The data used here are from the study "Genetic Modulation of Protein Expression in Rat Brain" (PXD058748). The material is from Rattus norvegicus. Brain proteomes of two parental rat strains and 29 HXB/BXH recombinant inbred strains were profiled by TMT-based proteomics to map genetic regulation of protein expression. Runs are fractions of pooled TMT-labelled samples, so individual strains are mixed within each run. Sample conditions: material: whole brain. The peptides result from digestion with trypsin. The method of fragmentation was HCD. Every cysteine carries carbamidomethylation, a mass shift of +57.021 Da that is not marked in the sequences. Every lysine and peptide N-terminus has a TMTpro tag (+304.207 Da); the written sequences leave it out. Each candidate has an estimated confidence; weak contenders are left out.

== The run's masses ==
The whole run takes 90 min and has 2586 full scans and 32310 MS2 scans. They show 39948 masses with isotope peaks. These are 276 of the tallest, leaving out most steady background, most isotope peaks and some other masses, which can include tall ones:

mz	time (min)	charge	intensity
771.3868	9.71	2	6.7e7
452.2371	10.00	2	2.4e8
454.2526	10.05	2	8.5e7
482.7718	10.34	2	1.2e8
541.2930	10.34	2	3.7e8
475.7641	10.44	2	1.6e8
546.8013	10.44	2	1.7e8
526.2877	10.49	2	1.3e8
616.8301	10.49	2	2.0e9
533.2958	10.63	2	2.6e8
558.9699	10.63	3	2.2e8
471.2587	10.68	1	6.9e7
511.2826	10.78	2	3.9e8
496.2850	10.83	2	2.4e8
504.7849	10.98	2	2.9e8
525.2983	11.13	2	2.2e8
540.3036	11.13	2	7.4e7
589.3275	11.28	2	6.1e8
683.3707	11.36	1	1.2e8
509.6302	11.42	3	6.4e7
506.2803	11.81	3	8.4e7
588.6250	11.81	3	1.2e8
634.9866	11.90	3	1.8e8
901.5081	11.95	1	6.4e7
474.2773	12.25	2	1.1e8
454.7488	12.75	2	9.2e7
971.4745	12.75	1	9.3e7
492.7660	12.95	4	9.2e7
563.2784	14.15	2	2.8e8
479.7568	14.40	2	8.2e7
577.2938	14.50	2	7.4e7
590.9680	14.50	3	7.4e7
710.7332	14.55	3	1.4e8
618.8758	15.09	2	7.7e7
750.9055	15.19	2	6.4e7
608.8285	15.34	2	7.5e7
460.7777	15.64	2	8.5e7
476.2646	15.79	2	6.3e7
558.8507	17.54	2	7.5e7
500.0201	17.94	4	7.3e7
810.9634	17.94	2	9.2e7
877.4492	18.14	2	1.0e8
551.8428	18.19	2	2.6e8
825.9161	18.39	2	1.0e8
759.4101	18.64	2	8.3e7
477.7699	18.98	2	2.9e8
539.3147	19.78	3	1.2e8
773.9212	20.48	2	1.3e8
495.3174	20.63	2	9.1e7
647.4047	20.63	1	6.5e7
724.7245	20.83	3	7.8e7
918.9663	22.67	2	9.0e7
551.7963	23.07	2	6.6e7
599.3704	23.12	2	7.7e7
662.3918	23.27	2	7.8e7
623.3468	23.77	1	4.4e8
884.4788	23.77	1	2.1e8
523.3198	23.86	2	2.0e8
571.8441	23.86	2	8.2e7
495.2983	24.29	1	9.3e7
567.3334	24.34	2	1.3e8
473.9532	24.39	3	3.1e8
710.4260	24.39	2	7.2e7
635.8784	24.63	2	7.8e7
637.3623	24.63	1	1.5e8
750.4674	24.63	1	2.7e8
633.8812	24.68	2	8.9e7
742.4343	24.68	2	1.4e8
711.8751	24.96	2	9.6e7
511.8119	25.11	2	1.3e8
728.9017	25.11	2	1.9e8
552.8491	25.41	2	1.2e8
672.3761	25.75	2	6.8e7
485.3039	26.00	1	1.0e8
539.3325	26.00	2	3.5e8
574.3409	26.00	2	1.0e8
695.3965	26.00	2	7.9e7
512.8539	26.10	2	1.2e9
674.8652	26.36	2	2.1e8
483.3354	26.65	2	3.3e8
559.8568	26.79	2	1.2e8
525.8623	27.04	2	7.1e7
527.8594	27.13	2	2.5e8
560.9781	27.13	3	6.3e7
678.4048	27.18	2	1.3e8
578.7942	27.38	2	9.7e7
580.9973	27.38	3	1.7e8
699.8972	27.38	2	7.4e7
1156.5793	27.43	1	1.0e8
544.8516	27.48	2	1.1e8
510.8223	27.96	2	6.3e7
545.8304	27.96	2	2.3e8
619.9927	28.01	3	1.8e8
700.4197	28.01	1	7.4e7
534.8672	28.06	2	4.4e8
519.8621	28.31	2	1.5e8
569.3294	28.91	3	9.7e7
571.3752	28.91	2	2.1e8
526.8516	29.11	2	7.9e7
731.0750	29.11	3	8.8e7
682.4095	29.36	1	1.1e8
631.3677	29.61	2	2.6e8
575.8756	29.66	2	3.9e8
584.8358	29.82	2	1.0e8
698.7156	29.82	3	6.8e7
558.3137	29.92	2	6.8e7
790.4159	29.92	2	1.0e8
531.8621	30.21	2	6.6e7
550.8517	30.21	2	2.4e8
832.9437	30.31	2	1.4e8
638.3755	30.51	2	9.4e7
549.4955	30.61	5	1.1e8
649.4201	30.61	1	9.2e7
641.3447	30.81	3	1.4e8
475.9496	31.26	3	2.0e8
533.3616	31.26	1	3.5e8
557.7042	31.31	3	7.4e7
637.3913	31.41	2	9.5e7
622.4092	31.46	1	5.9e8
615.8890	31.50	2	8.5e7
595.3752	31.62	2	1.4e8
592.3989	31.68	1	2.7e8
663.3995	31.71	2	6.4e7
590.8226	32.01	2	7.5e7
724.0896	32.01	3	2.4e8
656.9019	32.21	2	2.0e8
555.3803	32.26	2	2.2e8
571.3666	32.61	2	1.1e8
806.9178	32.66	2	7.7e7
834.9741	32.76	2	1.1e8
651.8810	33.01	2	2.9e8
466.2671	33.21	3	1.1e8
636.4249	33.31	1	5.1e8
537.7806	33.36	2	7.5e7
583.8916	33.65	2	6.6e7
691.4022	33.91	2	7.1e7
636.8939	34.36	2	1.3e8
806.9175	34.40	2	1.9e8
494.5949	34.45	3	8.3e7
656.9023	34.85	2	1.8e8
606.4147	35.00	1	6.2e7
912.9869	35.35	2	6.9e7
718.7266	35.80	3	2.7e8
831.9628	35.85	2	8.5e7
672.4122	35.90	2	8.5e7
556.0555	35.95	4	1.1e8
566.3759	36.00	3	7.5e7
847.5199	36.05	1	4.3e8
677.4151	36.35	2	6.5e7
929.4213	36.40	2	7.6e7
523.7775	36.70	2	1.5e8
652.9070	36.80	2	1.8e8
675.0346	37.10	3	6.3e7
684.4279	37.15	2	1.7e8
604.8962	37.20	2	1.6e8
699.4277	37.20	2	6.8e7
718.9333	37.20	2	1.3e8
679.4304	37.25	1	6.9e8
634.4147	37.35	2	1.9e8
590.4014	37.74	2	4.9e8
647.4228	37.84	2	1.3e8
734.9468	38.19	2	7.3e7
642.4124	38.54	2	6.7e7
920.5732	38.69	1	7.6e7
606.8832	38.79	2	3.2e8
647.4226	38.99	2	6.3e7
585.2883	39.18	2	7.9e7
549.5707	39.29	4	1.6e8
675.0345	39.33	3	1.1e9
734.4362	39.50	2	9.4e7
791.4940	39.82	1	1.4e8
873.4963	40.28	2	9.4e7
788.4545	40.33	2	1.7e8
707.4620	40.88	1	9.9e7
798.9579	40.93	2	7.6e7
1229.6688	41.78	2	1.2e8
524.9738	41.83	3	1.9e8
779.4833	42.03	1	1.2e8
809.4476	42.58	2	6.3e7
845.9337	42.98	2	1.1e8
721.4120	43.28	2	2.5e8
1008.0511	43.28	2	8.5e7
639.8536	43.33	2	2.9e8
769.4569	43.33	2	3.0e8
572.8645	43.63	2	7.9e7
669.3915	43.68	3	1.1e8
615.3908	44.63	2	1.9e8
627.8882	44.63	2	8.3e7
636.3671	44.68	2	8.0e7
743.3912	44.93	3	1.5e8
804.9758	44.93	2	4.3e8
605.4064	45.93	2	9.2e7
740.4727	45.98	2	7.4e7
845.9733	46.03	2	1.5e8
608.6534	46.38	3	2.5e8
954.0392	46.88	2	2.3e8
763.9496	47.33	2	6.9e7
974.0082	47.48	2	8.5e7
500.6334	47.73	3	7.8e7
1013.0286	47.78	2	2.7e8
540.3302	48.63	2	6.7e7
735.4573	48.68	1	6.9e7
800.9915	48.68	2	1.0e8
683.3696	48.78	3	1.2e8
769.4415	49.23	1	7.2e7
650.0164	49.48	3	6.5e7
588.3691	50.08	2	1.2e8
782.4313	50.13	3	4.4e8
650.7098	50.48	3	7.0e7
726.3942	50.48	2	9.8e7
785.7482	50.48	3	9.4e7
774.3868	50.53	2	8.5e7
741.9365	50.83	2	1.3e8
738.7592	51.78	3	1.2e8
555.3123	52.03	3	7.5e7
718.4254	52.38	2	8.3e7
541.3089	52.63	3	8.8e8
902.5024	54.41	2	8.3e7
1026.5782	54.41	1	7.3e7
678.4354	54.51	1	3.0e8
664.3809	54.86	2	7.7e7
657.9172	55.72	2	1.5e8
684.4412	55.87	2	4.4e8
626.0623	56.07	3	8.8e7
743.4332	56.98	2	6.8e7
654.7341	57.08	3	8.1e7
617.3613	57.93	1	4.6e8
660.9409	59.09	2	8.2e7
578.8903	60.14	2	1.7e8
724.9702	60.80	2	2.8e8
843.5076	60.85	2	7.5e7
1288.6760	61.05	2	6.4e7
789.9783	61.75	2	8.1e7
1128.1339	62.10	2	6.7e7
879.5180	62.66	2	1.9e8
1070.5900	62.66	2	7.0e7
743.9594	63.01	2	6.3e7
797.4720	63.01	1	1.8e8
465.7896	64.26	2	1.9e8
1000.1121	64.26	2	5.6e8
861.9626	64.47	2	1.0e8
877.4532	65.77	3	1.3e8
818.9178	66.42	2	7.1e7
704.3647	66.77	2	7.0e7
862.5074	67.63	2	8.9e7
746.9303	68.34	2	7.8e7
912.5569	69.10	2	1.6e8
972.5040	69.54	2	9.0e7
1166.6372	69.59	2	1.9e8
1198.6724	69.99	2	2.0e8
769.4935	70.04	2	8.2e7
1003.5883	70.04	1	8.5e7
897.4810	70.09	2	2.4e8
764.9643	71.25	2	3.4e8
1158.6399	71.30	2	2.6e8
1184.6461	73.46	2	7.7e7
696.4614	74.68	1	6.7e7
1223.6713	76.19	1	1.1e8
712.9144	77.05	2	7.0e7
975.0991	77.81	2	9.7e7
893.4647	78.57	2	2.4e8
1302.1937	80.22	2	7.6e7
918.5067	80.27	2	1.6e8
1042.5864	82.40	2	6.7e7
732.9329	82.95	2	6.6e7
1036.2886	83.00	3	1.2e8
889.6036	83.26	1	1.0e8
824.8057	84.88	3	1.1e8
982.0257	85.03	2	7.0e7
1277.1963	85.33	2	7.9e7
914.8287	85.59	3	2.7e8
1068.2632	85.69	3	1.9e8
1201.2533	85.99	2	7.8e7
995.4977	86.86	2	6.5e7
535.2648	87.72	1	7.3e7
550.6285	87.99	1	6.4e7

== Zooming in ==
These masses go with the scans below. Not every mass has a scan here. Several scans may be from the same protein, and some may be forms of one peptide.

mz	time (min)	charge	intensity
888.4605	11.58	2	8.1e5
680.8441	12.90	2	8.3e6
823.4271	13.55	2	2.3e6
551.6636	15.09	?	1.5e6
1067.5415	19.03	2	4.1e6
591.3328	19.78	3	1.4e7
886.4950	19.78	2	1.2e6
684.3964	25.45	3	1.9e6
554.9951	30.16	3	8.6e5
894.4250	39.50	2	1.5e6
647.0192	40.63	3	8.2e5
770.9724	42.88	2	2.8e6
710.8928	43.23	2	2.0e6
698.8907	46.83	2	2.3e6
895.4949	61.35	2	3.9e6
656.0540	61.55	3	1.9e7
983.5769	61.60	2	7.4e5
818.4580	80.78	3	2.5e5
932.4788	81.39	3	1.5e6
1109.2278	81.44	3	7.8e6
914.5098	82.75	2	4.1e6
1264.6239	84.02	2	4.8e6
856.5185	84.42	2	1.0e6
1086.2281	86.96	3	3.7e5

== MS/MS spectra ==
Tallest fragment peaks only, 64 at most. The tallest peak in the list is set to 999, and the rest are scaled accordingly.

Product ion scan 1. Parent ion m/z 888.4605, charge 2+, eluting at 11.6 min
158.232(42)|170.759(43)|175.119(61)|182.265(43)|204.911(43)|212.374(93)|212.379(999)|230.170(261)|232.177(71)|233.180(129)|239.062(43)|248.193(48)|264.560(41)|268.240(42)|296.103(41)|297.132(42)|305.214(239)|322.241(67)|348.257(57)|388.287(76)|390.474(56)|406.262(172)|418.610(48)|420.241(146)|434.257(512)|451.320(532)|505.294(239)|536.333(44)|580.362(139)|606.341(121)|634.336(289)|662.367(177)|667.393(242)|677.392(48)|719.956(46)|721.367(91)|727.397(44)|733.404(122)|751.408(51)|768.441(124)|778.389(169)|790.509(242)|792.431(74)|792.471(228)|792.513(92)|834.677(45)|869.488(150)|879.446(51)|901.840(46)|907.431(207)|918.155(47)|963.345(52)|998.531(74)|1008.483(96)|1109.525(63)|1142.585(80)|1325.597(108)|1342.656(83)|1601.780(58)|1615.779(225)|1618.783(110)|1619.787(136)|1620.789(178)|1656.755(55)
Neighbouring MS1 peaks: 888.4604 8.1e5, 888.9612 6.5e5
Proposed sequence: EAESGETTSEK, 99%
Source protein: Zinc finger protein 483 (Zfp483, A6KDV6)
Peak annotations: 305.214: cleaved tag; 406.262: a1; 434.257: b1; 451.320: y1; 505.294: b2; 580.362: y2; 606.341: a3; 634.336: b3; 667.393: y3; 721.367: b4; 751.408: y4-NH3; 768.441: y4; 778.389: b5; 869.488: y5; 907.431: b6; 998.531: y6; 1008.483: b7; 1109.525: b8; 1142.585: y8; 1325.597: b10; 1342.656: y10

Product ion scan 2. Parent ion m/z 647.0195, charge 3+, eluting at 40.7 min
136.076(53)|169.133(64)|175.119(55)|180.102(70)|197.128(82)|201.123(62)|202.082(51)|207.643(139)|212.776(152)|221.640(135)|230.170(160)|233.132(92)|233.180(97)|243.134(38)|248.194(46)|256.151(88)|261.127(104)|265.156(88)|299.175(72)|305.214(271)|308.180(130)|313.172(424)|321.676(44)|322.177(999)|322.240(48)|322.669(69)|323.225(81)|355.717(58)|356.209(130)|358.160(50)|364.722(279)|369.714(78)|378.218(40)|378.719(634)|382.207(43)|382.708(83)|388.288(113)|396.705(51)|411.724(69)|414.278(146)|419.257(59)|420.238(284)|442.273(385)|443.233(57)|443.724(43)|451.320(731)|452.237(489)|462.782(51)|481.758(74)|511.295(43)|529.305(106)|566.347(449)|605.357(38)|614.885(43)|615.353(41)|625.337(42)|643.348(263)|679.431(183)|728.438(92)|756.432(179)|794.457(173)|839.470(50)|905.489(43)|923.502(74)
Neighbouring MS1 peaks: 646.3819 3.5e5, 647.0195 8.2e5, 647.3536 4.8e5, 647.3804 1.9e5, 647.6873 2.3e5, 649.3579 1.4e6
Proposed sequence: HSNLM[Oxidation]LEDLDK, 99%
Source protein: Erythrocyte membrane protein band 4.1-like 2 (Epb41l2, A0A0G2K162)
Peak annotations: 202.082: int. SN; 221.640: b1^2; 233.132: int. LM[Oxidation]-CO; 243.134: int. LE; 256.151: b2-H2O^2; 261.127: int. LM[Oxidation]; 265.156: b2^2; 305.214: cleaved tag; 313.172: b3-H2O^2; 322.177: b3^2; 358.160: int. LED; 369.714: b4-H2O^2; 378.719: b4^2; 414.278: a1; 442.273: b1; 443.233: b5-H2O^2; 443.724: b5-NH3^2; 451.320: y1; 452.237: b5^2; 511.295: b2-H2O; 529.305: b2; 566.347: y2; 615.353: a3; 625.337: b3-H2O; 643.348: b3; 679.431: y3; 728.438: a4; 756.432: b4; 794.457: y4; 839.470: b5-CH4SO; 905.489: y5-H2O; 923.502: y5

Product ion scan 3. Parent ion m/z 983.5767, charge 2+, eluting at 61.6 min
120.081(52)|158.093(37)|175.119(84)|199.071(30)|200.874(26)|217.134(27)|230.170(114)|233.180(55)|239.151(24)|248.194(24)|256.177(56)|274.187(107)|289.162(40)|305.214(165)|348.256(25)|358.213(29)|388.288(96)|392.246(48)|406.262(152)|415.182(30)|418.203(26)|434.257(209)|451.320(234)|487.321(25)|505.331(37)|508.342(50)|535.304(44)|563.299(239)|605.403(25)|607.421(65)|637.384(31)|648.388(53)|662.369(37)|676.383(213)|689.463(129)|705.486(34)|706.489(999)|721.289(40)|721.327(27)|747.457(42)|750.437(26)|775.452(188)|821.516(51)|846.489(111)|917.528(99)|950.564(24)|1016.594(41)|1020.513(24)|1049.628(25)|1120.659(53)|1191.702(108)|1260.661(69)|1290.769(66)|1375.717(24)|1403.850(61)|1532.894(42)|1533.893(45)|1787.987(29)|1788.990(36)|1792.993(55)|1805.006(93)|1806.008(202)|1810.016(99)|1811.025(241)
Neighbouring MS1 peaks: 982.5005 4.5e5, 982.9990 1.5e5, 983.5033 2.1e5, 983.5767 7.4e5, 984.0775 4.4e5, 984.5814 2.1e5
Proposed sequence: EELVAAVEDVRK, 99%
Source protein: Catenin alpha-2 (Ctnna2, A0ABK0LFY4)
Peak annotations: 256.177: int. VR; 305.214: cleaved tag; 406.262: a1; 415.182: int. AVED; 434.257: b1; 451.320: y1; 535.304: a2; 563.299: b2; 607.421: y2; 648.388: a3; 676.383: b3; 689.463: y3-NH3; 706.489: y3; 747.457: a4; 775.452: b4; 821.516: y4; 846.489: b5; 917.528: b6; 950.564: y5; 1016.594: b7; 1049.628: y6; 1120.659: y7; 1191.702: y8; 1260.661: b9; 1290.769: y9; 1403.850: y10; 1532.894: y11; 1533.893: y11 M+1

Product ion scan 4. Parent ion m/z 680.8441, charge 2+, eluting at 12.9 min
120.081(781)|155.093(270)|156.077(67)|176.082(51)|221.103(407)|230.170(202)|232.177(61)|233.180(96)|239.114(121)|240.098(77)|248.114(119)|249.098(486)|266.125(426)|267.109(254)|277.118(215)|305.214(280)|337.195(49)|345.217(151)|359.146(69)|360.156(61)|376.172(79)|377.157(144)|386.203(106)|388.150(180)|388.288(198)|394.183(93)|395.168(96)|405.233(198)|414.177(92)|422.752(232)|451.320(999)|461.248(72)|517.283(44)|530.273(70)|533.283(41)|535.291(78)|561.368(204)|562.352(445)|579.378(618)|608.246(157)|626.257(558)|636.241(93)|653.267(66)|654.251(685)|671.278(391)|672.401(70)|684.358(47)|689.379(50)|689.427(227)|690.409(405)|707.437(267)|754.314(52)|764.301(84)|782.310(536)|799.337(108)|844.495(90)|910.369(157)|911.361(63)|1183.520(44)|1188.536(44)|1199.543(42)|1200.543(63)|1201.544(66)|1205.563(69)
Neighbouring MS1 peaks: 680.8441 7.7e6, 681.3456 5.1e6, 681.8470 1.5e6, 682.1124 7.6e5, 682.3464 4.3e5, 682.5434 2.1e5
Proposed sequence: none found

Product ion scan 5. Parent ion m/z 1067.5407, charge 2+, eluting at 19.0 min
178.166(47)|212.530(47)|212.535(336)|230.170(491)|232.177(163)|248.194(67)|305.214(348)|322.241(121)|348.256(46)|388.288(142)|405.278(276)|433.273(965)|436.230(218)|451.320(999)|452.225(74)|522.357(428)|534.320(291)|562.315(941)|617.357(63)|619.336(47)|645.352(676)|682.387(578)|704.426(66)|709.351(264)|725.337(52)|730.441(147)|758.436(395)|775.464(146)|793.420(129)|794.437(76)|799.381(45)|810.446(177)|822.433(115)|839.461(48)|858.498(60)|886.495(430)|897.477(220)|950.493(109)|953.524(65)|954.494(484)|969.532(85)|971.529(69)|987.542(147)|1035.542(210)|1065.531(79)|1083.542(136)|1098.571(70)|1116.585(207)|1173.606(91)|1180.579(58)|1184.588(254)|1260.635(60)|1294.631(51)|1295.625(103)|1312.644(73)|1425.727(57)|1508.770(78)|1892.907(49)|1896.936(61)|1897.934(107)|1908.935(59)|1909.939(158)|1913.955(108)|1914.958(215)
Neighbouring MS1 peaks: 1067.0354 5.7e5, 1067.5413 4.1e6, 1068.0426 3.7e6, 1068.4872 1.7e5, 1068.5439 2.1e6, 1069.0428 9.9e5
Proposed sequence: QEM[Oxidation]LQTEGSQCAK, 99%
Source protein: V-type proton ATPase subunit H (Atp6v1h, A0A8I5ZWI2)
Peak annotations: 305.214: cleaved tag; 405.278: a1; 433.273: b1; 451.320: y1; 522.357: y2; 534.320: a2; 562.315: b2; 645.352: b3-CH4SO; 682.387: y3; 709.351: b3; 758.436: b4-CH4SO; 793.420: y4-NH3; 794.437: a4; 810.446: y4; 822.433: b4; 886.495: b5-CH4SO; 897.477: y5; 950.493: b5; 954.494: y6; 987.542: b6-CH4SO; 1035.542: p-CH4SO^2; 1065.531: y7-H2O; 1083.542: y7; 1116.585: b7-CH4SO; 1173.606: b8-CH4SO; 1180.579: b7; 1184.588: y8; 1260.635: b9-CH4SO; 1294.631: y9-H2O; 1295.625: y9-NH3; 1312.644: y9; 1425.727: y10; 1508.770: y11-CH4SO

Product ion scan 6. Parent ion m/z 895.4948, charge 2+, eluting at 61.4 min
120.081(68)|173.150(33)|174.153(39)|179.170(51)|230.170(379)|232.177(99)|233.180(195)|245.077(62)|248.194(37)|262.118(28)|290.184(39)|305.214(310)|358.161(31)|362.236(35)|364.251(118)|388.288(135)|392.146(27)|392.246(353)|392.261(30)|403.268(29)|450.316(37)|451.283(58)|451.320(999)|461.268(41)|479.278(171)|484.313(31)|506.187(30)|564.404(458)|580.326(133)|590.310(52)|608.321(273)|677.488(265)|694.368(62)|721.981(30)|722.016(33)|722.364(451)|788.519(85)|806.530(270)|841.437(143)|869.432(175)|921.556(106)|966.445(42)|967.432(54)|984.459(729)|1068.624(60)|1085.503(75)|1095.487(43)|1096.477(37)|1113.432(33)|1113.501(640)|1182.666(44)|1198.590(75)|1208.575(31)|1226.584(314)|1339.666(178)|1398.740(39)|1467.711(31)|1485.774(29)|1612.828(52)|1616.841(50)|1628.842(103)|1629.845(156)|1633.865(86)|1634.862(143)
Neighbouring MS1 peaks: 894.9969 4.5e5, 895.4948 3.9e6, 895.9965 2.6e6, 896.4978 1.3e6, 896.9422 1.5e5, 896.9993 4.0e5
Proposed sequence: SSENFDELLK, 99%
Source protein: Cellular retinoic acid-binding protein 1 (Crabp1, P62966)
Peak annotations: 120.081: Imm-F; 245.077: int. DE; 262.118: int. NF; 305.214: cleaved tag; 358.161: int. DEL; 364.251: a1; 392.146: int. FDE; 392.246: b1; 451.283: a2; 451.320: y1; 461.268: b2-H2O; 479.278: b2; 506.187: int. ENFD; 564.404: y2; 580.326: a3; 590.310: b3-H2O; 608.321: b3; 677.488: y3; 694.368: a4; 722.364: b4; 788.519: y4-H2O; 806.530: y4; 841.437: a5; 869.432: b5; 921.556: y5; 966.445: b6-H2O; 967.432: b6-NH3; 984.459: b6; 1068.624: y6; 1085.503: a7; 1095.487: b7-H2O; 1096.477: b7-NH3; 1113.501: b7; 1182.666: y7; 1198.590: a8; 1208.575: b8-H2O; 1226.584: b8; 1339.666: b9; 1398.740: y9

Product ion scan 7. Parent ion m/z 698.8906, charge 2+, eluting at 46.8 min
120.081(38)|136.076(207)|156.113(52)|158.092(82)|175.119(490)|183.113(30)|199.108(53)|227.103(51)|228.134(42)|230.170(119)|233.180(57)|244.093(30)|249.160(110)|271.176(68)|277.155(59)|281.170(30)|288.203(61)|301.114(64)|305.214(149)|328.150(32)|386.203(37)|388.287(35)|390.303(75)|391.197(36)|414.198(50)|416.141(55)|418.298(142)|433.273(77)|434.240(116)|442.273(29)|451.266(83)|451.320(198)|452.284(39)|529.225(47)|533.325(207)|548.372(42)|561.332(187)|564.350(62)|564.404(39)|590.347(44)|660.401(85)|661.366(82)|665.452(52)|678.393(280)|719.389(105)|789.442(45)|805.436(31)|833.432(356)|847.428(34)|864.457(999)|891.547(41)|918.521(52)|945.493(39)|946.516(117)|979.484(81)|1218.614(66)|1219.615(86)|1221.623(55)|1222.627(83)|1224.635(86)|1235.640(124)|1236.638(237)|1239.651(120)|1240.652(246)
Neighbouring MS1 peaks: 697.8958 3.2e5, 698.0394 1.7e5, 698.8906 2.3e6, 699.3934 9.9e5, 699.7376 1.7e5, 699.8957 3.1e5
Proposed sequence: LDGENIYIR, 99%
Source protein: a variant or close relative of Erythrocyte membrane protein band 4.1-like 2 (Epb41l2, A0A0G2K162)
Peak annotations: 136.076: Imm-Y; 158.092: y1-NH3; 175.119: y1; 228.134: int. NI; 244.093: int. EN; 249.160: int. IY-CO; 271.176: y2-NH3; 277.155: int. IY; 288.203: y2; 301.114: int. GEN; 305.214: cleaved tag; 390.303: a1; 391.197: int. NIY; 414.198: int. GENI; 416.141: int. DGEN; 418.298: b1; 434.240: y3-NH3; 451.266: y3; 533.325: b2; 564.350: y4; 590.347: b3; 661.366: y5-NH3; 678.393: y5; 719.389: b4; 805.436: a5; 833.432: b5; 847.428: y7-NH3; 864.457: y7; 918.521: a6; 946.516: b6; 979.484: y8

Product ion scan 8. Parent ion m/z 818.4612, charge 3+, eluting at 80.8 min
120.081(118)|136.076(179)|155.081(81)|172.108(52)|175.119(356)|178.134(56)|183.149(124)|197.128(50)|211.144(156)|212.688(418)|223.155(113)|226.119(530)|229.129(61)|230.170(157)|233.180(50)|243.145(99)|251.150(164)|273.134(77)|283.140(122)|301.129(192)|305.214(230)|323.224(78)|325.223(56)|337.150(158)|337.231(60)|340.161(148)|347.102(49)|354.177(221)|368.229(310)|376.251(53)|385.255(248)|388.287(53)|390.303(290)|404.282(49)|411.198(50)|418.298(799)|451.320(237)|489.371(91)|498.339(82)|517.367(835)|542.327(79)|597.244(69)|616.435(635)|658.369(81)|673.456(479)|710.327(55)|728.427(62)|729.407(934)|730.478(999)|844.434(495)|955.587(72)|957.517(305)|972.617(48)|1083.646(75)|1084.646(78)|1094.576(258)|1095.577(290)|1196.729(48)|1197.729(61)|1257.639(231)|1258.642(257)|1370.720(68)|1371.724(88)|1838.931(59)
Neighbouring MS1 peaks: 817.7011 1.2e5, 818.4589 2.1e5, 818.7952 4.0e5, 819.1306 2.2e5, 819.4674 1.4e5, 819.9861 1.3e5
Proposed sequence: LVVGGPQQLYHLDACIPLR, 99%
Source protein: PIH1 domain-containing protein 1 (Pih1d1, Q4V7F5)
Peak annotations: 136.076: Imm-Y; 155.081: int. GP; 175.119: y1; 183.149: int. IP-CO; 211.144: int. IP; 223.155: int. HL-CO; 226.119: int. PQ; 251.150: int. HL; 273.134: int. YH-CO; 283.140: int. GPQ; 301.129: int. YH; 305.214: cleaved tag; 340.161: int. GGPQ; 347.102: int. DAC; 354.177: int. PQQ; 368.229: y3-NH3; 385.255: y3; 390.303: a1; 411.198: int. GPQQ; 418.298: b1; 489.371: a2; 498.339: y4; 517.367: b2; 616.435: b3; 658.369: y5; 673.456: b4; 729.407: y6; 730.478: b5; 844.434: y7; 955.587: b7; 957.517: y8; 1083.646: b8; 1084.646: b8 M+1; 1094.576: y9; 1095.577: y9 M+1; 1196.729: b9; 1197.729: b9 M+1; 1257.639: y10; 1258.642: y10 M+1; 1370.720: y11; 1371.724: y11 M+1

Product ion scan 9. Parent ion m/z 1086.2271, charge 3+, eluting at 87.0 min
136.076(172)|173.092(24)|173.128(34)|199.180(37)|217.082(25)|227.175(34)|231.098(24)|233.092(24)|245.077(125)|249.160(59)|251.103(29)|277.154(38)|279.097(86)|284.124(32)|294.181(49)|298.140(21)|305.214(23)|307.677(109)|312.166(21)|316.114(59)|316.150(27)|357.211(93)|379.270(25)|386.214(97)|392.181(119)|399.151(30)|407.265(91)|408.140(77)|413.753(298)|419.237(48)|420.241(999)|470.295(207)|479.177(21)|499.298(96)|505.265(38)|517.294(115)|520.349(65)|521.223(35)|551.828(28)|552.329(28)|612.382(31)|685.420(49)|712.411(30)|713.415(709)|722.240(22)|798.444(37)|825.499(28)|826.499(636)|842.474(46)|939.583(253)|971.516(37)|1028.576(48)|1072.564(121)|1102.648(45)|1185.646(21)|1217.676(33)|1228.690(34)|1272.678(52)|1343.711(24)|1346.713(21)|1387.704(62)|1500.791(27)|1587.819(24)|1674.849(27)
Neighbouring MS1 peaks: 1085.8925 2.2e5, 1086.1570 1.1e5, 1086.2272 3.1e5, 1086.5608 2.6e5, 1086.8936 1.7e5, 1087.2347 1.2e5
Proposed sequence: DPPVILYDEATSSLDSITEETILGAM[Oxidation]R, 90%
Source protein: Iron-sulfur clusters transporter ABCB7, mitochondrial (Abcb7, Q704E8)
Peak annotations: 136.076: Imm-Y; 173.092: int. AT; 199.180: int. IL-CO; 217.082: int. DE-CO; 227.175: int. IL; 231.098: int. TE; 245.077: int. DE; 249.160: int. LY-CO; 251.103: int. YD-CO; 277.154: int. LY; 279.097: int. YD; 294.181: int. PPV; 298.140: int. SLD-H2O; 305.214: cleaved tag; 316.114: int. DEA; 316.150: int. SLD; 386.214: y4-CH4SO; 392.181: int. LYD; 407.265: int. PPVI; 408.140: int. YDE; 420.241: b1; 479.177: int. YDEA; 499.298: y5-CH4SO; 505.265: int. ILYD; 517.294: b2; 520.349: int. PPVIL; 521.223: int. LYDE; 612.382: y6-CH4SO; 685.420: a4; 713.415: b4; 826.499: b5; 842.474: y8-CH4SO; 939.583: b6; 971.516: y9-CH4SO; 1072.564: y10-CH4SO; 1102.648: b7; 1185.646: y11-CH4SO; 1217.676: b8; 1272.678: y12-CH4SO; 1346.713: b9; 1387.704: y13-CH4SO; 1500.791: b11-H2O; 1587.819: b12-H2O; 1674.849: b13-H2O

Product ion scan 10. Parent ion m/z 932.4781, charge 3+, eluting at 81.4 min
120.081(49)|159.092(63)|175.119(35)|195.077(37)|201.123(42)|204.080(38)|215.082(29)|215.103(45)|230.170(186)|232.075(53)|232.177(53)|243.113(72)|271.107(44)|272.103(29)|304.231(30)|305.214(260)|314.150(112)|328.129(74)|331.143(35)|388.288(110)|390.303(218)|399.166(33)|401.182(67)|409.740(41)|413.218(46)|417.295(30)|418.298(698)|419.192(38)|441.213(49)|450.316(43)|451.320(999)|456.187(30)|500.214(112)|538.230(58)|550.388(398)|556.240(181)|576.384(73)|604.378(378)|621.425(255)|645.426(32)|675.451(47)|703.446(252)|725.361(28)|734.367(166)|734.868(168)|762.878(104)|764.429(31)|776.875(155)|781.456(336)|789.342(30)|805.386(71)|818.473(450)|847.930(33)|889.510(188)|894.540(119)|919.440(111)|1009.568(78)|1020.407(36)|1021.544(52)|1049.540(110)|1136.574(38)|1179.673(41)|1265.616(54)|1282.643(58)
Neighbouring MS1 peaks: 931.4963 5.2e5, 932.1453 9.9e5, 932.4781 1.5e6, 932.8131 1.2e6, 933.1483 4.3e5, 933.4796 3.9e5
Proposed sequence: LWVDACSEM[Oxidation]FGGLDICAVK, 99%
Source protein: Synapsin-2 (Syn2, Q63537)
Peak annotations: 120.081: Imm-F; 159.092: Imm-W; 204.080: int. AC-CO; 215.103: int. VD; 232.075: int. AC; 305.214: cleaved tag; 331.143: int. CAV; 390.303: a1; 401.182: int. WVD; 418.298: b1; 451.320: y1; 550.388: y2; 576.384: a2; 604.378: b2; 621.425: y3; 675.451: a3; 703.446: b3; 764.429: y4-NH3; 781.456: y4; 818.473: b4; 889.510: b5; 894.540: y5; 1009.568: y6; 1021.544: a6; 1049.540: b6; 1136.574: b7; 1179.673: y8; 1265.616: b8

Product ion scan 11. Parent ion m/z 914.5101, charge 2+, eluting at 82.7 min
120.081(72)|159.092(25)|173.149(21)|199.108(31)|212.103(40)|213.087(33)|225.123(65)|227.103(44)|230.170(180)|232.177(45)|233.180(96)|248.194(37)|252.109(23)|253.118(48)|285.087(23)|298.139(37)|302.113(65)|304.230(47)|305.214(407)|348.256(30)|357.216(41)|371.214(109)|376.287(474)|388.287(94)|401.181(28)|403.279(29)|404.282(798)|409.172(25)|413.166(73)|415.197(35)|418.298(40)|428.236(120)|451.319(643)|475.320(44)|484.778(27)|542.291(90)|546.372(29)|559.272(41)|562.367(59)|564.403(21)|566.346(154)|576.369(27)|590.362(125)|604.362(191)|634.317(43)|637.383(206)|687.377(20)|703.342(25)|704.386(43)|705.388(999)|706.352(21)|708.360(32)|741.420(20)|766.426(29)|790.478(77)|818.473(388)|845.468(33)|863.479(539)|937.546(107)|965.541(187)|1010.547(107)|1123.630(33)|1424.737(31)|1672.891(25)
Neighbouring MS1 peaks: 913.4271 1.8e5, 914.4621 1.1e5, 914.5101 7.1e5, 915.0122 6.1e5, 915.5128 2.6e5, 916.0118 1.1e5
Proposed sequence: VWDLFPEADK, 99%
Source protein: Eukaryotic translation initiation factor 3 subunit C (Eif3c, B5DFC8)
Peak annotations: 120.081: Imm-F; 159.092: Imm-W; 199.108: int. PE-CO; 227.103: int. PE; 298.139: int. PEA; 302.113: int. WD; 305.214: cleaved tag; 376.287: a1; 404.282: b1; 413.166: int. PEAD; 415.197: int. WDL; 451.319: y1; 562.367: a2; 566.346: y2; 590.362: b2; 637.383: y3; 687.377: b3-H2O; 705.388: b3; 766.426: y4; 790.478: a4; 818.473: b4; 845.468: y5-H2O; 863.479: y5; 937.546: a5; 965.541: b5; 1010.547: y6; 1123.630: y7; 1424.737: y9

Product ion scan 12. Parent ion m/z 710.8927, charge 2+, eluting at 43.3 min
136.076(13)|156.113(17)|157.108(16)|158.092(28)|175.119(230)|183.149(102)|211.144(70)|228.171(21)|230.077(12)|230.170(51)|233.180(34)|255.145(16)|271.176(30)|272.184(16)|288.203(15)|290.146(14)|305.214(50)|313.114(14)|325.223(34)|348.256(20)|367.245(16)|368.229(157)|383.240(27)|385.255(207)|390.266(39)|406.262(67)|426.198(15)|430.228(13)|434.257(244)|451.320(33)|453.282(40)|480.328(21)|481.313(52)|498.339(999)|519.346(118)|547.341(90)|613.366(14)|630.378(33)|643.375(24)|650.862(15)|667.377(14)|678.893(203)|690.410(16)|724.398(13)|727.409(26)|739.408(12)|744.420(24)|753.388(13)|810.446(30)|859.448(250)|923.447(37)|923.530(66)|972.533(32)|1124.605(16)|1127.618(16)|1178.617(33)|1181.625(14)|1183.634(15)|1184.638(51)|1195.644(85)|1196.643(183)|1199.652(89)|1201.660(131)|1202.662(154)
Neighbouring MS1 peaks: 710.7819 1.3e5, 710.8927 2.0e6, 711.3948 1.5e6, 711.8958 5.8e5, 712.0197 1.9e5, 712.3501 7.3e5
Proposed sequence: EIM[Oxidation]NDIPIR, 99%
Source protein: mRNA (2'-O-methyladenosine-N(6)-)-methyltransferase (Pcif1, A6JXC6)
Peak annotations: 157.108: y1-H2O; 158.092: y1-NH3; 175.119: y1; 183.149: int. IP-CO; 211.144: int. IP; 230.077: int. ND; 271.176: y2-NH3; 288.203: y2; 305.214: cleaved tag; 367.245: y3-H2O; 368.229: y3-NH3; 385.255: y3; 406.262: a1; 434.257: b1; 480.328: y4-H2O; 481.313: y4-NH3; 498.339: y4; 519.346: a2; 547.341: b2; 613.366: y5; 630.378: b3-CH4SO; 678.893: p-CH4SO^2; 727.409: y6; 744.420: b4-CH4SO; 810.446: y7-CH4SO; 859.448: b5-CH4SO; 923.447: b5; 923.530: y8-CH4SO; 972.533: b6-CH4SO

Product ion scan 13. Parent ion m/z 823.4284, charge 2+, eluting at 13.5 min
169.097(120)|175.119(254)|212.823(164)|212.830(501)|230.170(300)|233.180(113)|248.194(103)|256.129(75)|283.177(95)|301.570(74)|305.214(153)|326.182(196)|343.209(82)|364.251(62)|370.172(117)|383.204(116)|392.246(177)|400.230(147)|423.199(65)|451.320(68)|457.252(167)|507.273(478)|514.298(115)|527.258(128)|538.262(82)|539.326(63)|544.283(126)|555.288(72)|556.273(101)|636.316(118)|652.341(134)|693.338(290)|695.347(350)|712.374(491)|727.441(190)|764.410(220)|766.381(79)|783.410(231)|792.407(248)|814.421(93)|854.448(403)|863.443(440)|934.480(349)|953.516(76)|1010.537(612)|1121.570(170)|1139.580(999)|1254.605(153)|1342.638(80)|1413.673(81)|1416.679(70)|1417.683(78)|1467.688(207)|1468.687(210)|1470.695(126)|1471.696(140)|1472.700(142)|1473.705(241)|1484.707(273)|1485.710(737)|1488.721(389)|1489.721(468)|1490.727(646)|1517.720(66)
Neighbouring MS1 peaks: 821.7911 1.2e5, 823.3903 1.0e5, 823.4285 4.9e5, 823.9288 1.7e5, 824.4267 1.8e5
Proposed sequence: SDEGVAAPASGGPAR, 99%
Source protein: Bridge-like lipid transfer protein family member 3A (Bltp3a, A0A8I5ZTR4)
Peak annotations: 169.097: int. AP; 175.119: y1; 256.129: int. PAS; 305.214: cleaved tag; 326.182: y3-NH3; 343.209: y3; 364.251: a1; 370.172: int. PASGG; 383.204: y4-NH3; 392.246: b1; 400.230: y4; 457.252: y5; 507.273: b2; 527.258: y6-NH3; 544.283: y6; 636.316: b3; 693.338: b4; 695.347: y8-NH3; 712.374: y8; 764.410: a5; 766.381: y9-NH3; 783.410: y9; 792.407: b5; 814.421: p-H2O^2; 854.448: y10; 863.443: b6; 934.480: b7; 953.516: y11; 1010.537: y12; 1121.570: y13-H2O; 1139.580: y13; 1254.605: y14

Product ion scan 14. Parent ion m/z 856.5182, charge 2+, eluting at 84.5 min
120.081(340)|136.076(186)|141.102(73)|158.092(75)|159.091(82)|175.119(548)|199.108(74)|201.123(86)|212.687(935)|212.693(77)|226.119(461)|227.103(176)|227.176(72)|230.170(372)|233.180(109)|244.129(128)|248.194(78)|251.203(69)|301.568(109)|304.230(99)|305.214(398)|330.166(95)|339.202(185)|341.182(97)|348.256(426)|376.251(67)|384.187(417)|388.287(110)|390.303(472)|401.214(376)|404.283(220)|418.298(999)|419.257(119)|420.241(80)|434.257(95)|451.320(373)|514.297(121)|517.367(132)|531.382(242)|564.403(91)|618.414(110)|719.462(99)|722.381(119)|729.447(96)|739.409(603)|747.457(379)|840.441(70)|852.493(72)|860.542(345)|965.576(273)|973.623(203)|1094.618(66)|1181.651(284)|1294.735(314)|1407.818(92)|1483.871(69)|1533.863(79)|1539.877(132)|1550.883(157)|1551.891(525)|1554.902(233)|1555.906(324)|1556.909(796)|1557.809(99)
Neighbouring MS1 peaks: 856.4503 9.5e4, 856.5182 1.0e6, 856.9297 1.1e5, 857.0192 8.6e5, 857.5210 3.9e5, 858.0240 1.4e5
Proposed sequence: LISELLPQIPER, 99%
Source protein: Sorbin and SH3 domain containing 2 (Sorbs2, A0ABK0LBD9)
Peak annotations: 158.092: y1-NH3; 175.119: y1; 199.108: int. PE-CO; 201.123: int. IS; 226.119: int. PQ; 227.103: int. PE; 227.176: int. LL; 305.214: cleaved tag; 330.166: int. ISE; 339.202: int. LPQ; 384.187: y3-NH3; 390.303: a1; 401.214: y3; 418.298: b1; 514.297: y4; 531.382: b2; 618.414: b3; 719.462: a4; 722.381: y6-NH3; 729.447: b4-H2O; 739.409: y6; 747.457: b4; 852.493: y7; 860.542: b5; 965.576: y8; 973.623: b6; 1094.618: y9; 1181.651: y10; 1294.735: y11

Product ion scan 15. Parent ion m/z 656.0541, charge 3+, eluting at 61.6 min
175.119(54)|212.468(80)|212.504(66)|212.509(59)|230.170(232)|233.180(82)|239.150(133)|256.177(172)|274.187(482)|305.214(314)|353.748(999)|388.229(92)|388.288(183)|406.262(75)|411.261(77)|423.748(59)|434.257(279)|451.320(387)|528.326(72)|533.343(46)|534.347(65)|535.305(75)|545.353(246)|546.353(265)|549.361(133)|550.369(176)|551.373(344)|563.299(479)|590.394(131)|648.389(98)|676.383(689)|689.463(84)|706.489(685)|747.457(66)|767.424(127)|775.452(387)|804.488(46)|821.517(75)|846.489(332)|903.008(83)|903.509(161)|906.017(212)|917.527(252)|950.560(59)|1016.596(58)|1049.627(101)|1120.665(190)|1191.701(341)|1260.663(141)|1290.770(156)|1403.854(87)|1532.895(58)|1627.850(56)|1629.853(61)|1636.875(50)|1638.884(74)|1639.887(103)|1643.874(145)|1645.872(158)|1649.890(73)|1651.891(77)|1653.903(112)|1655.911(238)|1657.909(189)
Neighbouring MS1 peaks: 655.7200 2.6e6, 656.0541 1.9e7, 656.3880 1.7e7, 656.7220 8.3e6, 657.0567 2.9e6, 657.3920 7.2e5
Same neutral mass as scan 3, in a different charge state and at about the same time. Shared peaks include that scan's y4, y5, y6, y7, y8, y9, y10 and y11.
Proposed sequence: EELVAAVEDVRK, 99%
Source protein: Catenin alpha-2 (Ctnna2, A0ABK0LFY4)
Peak annotations: 256.177: int. VR; 305.214: cleaved tag; 353.748: y3^2; 406.262: a1; 411.261: y4^2; 434.257: b1; 451.320: y1; 535.305: a2; 563.299: b2; 590.394: y2-NH3; 648.389: a3; 676.383: b3; 689.463: y3-NH3; 706.489: y3; 747.457: a4; 775.452: b4; 804.488: y4-NH3; 821.517: y4; 846.489: b5; 917.527: b6; 950.560: y5; 1016.596: b7; 1049.627: y6; 1120.665: y7; 1191.701: y8; 1260.663: b9; 1290.770: y9; 1403.854: y10; 1532.895: y11

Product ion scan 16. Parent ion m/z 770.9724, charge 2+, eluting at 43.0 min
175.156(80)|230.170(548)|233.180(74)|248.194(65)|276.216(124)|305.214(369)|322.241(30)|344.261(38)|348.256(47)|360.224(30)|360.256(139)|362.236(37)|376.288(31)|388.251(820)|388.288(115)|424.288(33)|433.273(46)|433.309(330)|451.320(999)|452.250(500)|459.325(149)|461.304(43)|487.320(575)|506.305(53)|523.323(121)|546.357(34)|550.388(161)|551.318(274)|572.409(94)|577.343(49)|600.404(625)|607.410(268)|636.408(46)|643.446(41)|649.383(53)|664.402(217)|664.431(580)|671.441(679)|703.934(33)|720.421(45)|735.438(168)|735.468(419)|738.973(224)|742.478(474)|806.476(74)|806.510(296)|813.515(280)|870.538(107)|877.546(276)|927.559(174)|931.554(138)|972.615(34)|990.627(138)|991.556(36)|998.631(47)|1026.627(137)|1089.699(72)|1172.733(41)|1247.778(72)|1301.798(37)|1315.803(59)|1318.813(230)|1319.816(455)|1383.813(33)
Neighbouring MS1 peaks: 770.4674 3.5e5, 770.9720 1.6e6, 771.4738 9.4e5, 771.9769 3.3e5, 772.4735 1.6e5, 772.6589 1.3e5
Proposed sequence: M[Oxidation]VLAAAGGVK, 99%
Source protein: Cytochrome b-c1 complex subunit 1, mitochondrial (Uqcrc1, Q68FY0)
Peak annotations: 305.214: cleaved tag; 433.309: y1-H2O; 451.320: y1; 452.250: b1; 487.320: b2-CH4SO; 523.323: a2; 550.388: y2; 551.318: b2; 600.404: b3-CH4SO; 607.410: y3; 636.408: a3; 664.402: b3; 664.431: y4; 671.441: b4-CH4SO; 735.438: b4; 735.468: y5; 738.973: p-CH4SO^2; 742.478: b5-CH4SO; 806.476: b5; 806.510: y6; 813.515: b6-CH4SO; 870.538: b7-CH4SO; 877.546: y7; 927.559: b8-CH4SO; 990.627: y8; 991.556: b8; 1026.627: b9-CH4SO; 1089.699: y9

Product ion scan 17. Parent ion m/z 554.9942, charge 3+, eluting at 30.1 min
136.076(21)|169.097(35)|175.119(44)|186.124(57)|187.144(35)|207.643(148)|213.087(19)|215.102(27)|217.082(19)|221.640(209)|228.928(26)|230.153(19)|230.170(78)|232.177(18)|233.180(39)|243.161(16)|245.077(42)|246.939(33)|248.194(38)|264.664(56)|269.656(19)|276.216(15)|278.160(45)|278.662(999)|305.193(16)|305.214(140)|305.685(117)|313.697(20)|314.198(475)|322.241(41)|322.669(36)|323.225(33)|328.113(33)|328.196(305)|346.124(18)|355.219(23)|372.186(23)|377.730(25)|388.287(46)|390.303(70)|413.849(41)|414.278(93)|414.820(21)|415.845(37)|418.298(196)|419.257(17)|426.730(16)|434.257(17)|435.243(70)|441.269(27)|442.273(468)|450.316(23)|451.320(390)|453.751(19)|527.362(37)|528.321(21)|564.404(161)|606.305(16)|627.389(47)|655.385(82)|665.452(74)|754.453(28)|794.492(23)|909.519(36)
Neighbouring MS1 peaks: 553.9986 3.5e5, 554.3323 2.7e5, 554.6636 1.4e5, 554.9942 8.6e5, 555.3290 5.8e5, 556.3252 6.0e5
Proposed sequence: HNVVDETLK, 99%
Source protein: Motile sperm domain-containing protein 2 (Mospd2, A0A0G2K8D1)
Peak annotations: 215.102: int. VD; 217.082: int. DE-CO; 221.640: b1^2; 245.077: int. DE; 269.656: b2-H2O^2; 278.662: b2^2; 305.214: cleaved tag; 328.113: int. DET-H2O; 328.196: b3^2; 346.124: int. DET; 377.730: b4^2; 414.278: a1; 426.730: b5-NH3^2; 435.243: b5^2; 442.273: b1; 451.320: y1; 528.321: a2; 564.404: y2; 627.389: a3; 655.385: b3; 665.452: y3; 754.453: b4; 794.492: y4; 909.519: y5

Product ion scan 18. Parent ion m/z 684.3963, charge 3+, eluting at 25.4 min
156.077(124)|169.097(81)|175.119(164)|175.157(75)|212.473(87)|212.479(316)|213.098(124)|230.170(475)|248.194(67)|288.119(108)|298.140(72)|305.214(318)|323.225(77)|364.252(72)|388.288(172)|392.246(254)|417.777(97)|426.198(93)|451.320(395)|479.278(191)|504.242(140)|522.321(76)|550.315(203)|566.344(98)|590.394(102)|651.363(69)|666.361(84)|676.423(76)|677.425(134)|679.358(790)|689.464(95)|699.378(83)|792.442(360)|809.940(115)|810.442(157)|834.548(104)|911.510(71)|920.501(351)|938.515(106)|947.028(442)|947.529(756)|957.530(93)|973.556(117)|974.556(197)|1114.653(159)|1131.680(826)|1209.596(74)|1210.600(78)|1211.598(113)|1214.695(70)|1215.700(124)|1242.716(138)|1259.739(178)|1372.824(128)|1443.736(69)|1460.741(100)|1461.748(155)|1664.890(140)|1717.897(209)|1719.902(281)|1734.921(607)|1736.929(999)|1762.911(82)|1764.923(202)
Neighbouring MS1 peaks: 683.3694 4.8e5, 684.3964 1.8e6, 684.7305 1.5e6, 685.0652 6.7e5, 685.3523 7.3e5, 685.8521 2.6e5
Proposed sequence: SSAEIQPAEQVRK, 99%
Source protein: Erythrocyte membrane protein band 4.1-like 2 (Epb41l2, A0A0G2K162)
Peak annotations: 288.119: int. SAE; 298.140: int. PAE; 305.214: cleaved tag; 364.252: a1; 392.246: b1; 417.777: y4^2; 426.198: int. QPAE; 451.320: y1; 479.278: b2; 522.321: a3; 550.315: b3; 566.344: y7^2; 590.394: y2-NH3; 651.363: a4; 679.358: b4; 689.464: y3-NH3; 792.442: b5; 834.548: y4; 920.501: b6; 1114.653: y7-NH3; 1131.680: y7; 1242.716: y8-NH3; 1259.739: y8; 1372.824: y9

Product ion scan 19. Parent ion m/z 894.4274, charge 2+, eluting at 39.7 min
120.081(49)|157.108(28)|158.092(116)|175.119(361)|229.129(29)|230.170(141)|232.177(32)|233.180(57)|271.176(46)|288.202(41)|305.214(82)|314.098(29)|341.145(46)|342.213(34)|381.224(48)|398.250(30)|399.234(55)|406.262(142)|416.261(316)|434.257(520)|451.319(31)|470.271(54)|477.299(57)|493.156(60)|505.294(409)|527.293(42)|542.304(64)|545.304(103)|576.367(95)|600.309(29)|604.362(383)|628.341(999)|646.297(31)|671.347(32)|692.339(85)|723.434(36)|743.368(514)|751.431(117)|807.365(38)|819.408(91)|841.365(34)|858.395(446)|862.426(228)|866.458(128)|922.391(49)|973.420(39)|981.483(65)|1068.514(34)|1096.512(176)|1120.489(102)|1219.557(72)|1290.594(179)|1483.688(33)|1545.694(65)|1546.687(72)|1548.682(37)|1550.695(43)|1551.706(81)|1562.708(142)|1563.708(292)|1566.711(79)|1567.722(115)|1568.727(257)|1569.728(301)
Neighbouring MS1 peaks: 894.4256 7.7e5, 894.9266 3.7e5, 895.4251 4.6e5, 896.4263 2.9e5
Proposed sequence: EAVFDDDM[Oxidation]EQLR, 99%
Source protein: Cytoplasmic linker associated protein 1 (Clasp1, F1LNQ9)
Peak annotations: 120.081: Imm-F; 157.108: y1-H2O; 158.092: y1-NH3; 175.119: y1; 271.176: y2-NH3; 288.202: y2; 305.214: cleaved tag; 398.250: y3-H2O; 399.234: y3-NH3; 406.262: a1; 416.261: y3; 434.257: b1; 477.299: a2; 493.156: int. FDDD; 505.294: b2; 527.293: y4-H2O; 545.304: y4; 576.367: a3; 604.362: b3; 628.341: y5-CH4SO; 692.339: y5; 723.434: a4; 743.368: y6-CH4SO; 751.431: b4; 807.365: y6; 858.395: y7-CH4SO; 862.426: p-CH4SO^2; 866.458: b5; 922.391: y7; 973.420: y8-CH4SO; 981.483: b6; 1068.514: a7; 1096.512: b7; 1120.489: y9-CH4SO; 1219.557: y10-CH4SO; 1290.594: y11-CH4SO

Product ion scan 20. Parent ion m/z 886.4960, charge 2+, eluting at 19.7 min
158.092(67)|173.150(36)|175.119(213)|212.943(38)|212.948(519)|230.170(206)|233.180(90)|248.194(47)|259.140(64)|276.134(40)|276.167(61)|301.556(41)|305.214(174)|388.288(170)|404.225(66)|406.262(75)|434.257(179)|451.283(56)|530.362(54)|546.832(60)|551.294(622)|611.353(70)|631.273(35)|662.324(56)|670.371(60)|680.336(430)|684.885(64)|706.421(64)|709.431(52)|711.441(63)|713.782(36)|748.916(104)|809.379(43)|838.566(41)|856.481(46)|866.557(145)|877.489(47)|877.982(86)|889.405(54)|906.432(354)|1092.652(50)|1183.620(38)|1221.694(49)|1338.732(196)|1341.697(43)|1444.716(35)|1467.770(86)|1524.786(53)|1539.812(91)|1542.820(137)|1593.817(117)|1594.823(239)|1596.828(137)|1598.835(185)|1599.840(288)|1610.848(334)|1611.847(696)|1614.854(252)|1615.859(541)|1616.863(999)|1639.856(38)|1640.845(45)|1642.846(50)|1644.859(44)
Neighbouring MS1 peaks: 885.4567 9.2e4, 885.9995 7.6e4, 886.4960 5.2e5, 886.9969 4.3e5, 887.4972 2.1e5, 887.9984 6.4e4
Proposed sequence: EKPEEFQTR, 99%
Source protein: Catenin alpha-2 (Ctnna2, A0ABK0LFY4)
Peak annotations: 158.092: y1-NH3; 175.119: y1; 259.140: y2-NH3; 276.167: y2; 305.214: cleaved tag; 404.225: y3; 406.262: a1; 434.257: b1; 546.832: b4^2; 551.294: y4; 611.353: b5^2; 631.273: int. PEEFQ; 662.324: y5-H2O; 680.336: y5; 684.885: b6^2; 748.916: b7^2; 809.379: y6; 838.566: a2; 866.557: b2; 877.489: p-H2O^2; 877.982: p-NH3^2; 889.405: y7-NH3; 906.432: y7; 1092.652: b4; 1221.694: b5; 1338.732: y8

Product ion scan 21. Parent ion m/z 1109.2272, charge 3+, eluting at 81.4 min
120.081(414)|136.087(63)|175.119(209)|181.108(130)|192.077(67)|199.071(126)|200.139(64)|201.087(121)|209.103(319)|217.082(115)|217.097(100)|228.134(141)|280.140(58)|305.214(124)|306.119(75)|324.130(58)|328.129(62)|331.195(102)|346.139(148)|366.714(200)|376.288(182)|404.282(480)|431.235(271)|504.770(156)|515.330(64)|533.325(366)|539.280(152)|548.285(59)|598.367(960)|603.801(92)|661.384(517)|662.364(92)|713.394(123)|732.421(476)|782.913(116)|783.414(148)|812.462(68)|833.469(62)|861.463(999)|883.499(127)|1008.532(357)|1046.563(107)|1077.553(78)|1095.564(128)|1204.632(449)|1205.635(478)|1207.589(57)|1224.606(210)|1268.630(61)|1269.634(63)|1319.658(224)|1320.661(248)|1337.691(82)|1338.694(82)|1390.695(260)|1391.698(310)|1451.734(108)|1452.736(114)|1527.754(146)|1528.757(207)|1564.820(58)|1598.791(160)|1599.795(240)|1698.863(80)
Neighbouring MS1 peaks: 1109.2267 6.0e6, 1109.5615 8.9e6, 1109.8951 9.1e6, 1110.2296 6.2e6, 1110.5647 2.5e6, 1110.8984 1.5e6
Proposed sequence: VEQAEFSELNLVAHADGTYAVDM[Oxidation]QVLR, 99%
Source protein: Synapsin-2 (Syn2, Q63537)
Peak annotations: 120.081: Imm-F; 175.119: y1; 181.108: int. AH-CO; 199.071: int. SE-H2O; 200.139: int. LN-CO; 201.087: int. AE; 209.103: int. AH; 217.082: int. SE; 228.134: int. LN; 280.140: int. AHA; 305.214: cleaved tag; 324.130: int. HAD; 376.288: a1; 404.282: b1; 515.330: y4; 533.325: b2; 598.367: y5-CH4SO; 661.384: b3; 662.364: y5; 713.394: y6-CH4SO; 732.421: b4; 812.462: y7-CH4SO; 833.469: a5; 861.463: b5; 883.499: y8-CH4SO; 1008.532: b6; 1046.563: y9-CH4SO; 1077.553: b7-H2O; 1095.564: b7; 1204.632: y11-CH4SO; 1205.635: y11-CH4SO M+1; 1207.589: b8-NH3; 1224.606: b8; 1268.630: y11; 1269.634: y11 M+1; 1319.658: y12-CH4SO; 1320.661: b9-NH3; 1337.691: b9; 1338.694: b9 M+1; 1390.695: y13-CH4SO; 1391.698: y13-CH4SO M+1; 1451.734: b10; 1452.736: b10 M+1; 1527.754: y14-CH4SO; 1528.757: y14-CH4SO M+1; 1564.820: b11; 1598.791: y15-CH4SO; 1599.795: y15-CH4SO M+1

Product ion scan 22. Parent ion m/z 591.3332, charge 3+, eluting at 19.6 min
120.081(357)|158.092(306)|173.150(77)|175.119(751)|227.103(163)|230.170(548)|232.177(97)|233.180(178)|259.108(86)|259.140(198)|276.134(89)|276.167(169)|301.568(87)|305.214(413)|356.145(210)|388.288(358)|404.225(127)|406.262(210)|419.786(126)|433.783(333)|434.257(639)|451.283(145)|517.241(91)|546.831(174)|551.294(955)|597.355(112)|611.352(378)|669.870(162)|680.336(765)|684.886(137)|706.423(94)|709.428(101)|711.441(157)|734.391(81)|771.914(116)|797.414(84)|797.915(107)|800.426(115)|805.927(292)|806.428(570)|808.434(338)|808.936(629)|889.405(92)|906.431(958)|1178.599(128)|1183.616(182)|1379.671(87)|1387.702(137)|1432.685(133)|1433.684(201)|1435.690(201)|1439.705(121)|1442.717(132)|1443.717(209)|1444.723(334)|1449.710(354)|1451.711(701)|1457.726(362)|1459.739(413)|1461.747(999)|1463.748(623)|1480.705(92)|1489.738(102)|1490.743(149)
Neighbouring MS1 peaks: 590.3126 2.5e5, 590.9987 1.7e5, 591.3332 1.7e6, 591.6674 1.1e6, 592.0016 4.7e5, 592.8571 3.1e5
The same neutral mass as scan 20, in a different charge state and at about the same time. The peaks in common include scan 20's b5^2, b6^2, y1, y2, y3, y4, y5 and y7.
Proposed sequence: EKPEEFQTR, 99%
Source protein: Catenin alpha-2 (Ctnna2, A0ABK0LFY4)
Peak annotations: 120.081: Imm-F; 158.092: y1-NH3; 175.119: y1; 259.140: y2-NH3; 276.167: y2; 305.214: cleaved tag; 356.145: int. PEE; 404.225: y3; 406.262: a1; 433.783: b2^2; 434.257: b1; 546.831: b4^2; 551.294: y4; 611.352: b5^2; 669.870: y8^2; 680.336: y5; 684.886: b6^2; 889.405: y7-NH3; 906.431: y7

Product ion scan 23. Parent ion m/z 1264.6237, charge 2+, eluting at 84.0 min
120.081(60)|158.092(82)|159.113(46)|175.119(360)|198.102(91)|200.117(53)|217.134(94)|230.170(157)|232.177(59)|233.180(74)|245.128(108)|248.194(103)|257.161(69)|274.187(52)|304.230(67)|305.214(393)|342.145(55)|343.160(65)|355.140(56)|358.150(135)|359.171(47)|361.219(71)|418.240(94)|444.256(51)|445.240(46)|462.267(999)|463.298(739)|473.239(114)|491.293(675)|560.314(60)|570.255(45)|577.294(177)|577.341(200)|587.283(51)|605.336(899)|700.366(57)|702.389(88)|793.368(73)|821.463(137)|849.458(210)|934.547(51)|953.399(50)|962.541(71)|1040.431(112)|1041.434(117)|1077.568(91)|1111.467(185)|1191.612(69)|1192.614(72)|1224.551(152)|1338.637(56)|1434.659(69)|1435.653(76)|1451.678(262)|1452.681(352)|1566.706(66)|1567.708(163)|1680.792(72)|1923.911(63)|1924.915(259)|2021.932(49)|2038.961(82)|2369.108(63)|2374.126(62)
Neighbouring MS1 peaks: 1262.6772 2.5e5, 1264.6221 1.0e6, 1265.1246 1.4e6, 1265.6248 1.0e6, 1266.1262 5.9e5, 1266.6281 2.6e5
Proposed sequence: WNPFIDNIIASCSEDTSVR, 99%
Source protein: Coronin (Coro2b, F1LMV9)
Peak annotations: 120.081: Imm-F; 158.092: y1-NH3; 175.119: y1; 217.134: int. PF-CO; 245.128: int. PF; 257.161: y2-NH3; 274.187: y2; 305.214: cleaved tag; 343.160: int. IDN; 359.171: int. NPF; 361.219: y3; 444.256: y4-H2O; 445.240: y4-NH3; 462.267: y4; 463.298: a1; 473.239: int. PFID; 491.293: b1; 577.294: y5; 577.341: a2; 587.283: int. PFIDN; 605.336: b2; 700.366: int. PFIDNI; 702.389: b3; 793.368: y7; 821.463: a4; 849.458: b4; 934.547: a5; 953.399: y8; 962.541: b5; 1040.431: y9; 1041.434: y9 M+1; 1077.568: b6; 1111.467: y10; 1191.612: b7; 1192.614: b7 M+1; 1224.551: y11; 1434.659: y13-NH3; 1435.653: y13-NH3 M+1; 1451.678: y13; 1452.681: y13 M+1; 1566.706: y14; 1923.911: y17

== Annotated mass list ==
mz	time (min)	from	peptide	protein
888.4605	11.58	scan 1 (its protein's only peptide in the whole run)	EAESGETTSEK	Zfp483 (rests on one peptide)
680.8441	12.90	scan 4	unassigned	-
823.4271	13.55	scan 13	SDEGVAAPASGGPAR	Bltp3a
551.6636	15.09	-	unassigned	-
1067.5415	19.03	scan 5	QEM[Oxidation]LQTEGSQCAK	Atp6v1h
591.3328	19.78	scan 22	EKPEEFQTR	Ctnna2
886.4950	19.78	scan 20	EKPEEFQTR	Ctnna2
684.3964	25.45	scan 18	SSAEIQPAEQVRK	Epb41l2
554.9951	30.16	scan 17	HNVVDETLK	Mospd2
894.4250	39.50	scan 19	EAVFDDDM[Oxidation]EQLR	Clasp1
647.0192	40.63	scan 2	HSNLM[Oxidation]LEDLDK	Epb41l2
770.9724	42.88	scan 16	M[Oxidation]VLAAAGGVK	Uqcrc1
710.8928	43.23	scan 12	EIM[Oxidation]NDIPIR	Pcif1
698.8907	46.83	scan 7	LDGENIYIR	a variant or close relative of Epb41l2
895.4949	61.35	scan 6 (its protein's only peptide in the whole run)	SSENFDELLK	Crabp1 (rests on one peptide)
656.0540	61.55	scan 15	EELVAAVEDVRK	Ctnna2
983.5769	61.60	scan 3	EELVAAVEDVRK	Ctnna2
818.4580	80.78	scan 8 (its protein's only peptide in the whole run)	LVVGGPQQLYHLDACIPLR	Pih1d1 (rests on one peptide)
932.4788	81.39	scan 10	LWVDACSEM[Oxidation]FGGLDICAVK	Syn2
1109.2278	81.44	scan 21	VEQAEFSELNLVAHADGTYAVDM[Oxidation]QVLR	Syn2
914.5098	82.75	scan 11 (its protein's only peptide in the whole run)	VWDLFPEADK	Eif3c (rests on one peptide)
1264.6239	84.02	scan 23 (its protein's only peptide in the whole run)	WNPFIDNIIASCSEDTSVR	Coro2b (rests on one peptide)
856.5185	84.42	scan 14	LISELLPQIPER	Sorbs2
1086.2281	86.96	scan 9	DPPVILYDEATSSLDSITEETILGAM[Oxidation]R	Abcb7

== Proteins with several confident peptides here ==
- Scans 2, 7 and 18: 3 peptides of Erythrocyte membrane protein band 4.1-like 2 (Epb41l2, A0A0G2K162) or of its close relatives.
- Scans 3, 15, 20 and 22: 2 peptides of Catenin alpha-2 (Ctnna2, A0ABK0LFY4). These scans cover residues 100-111 and 933-941 of its 966 residues.
- Scans 10 and 21: 2 peptides of Synapsin-2 (Syn2, Q63537). These scans cover residues 144-170 and 356-374 of its 586 residues.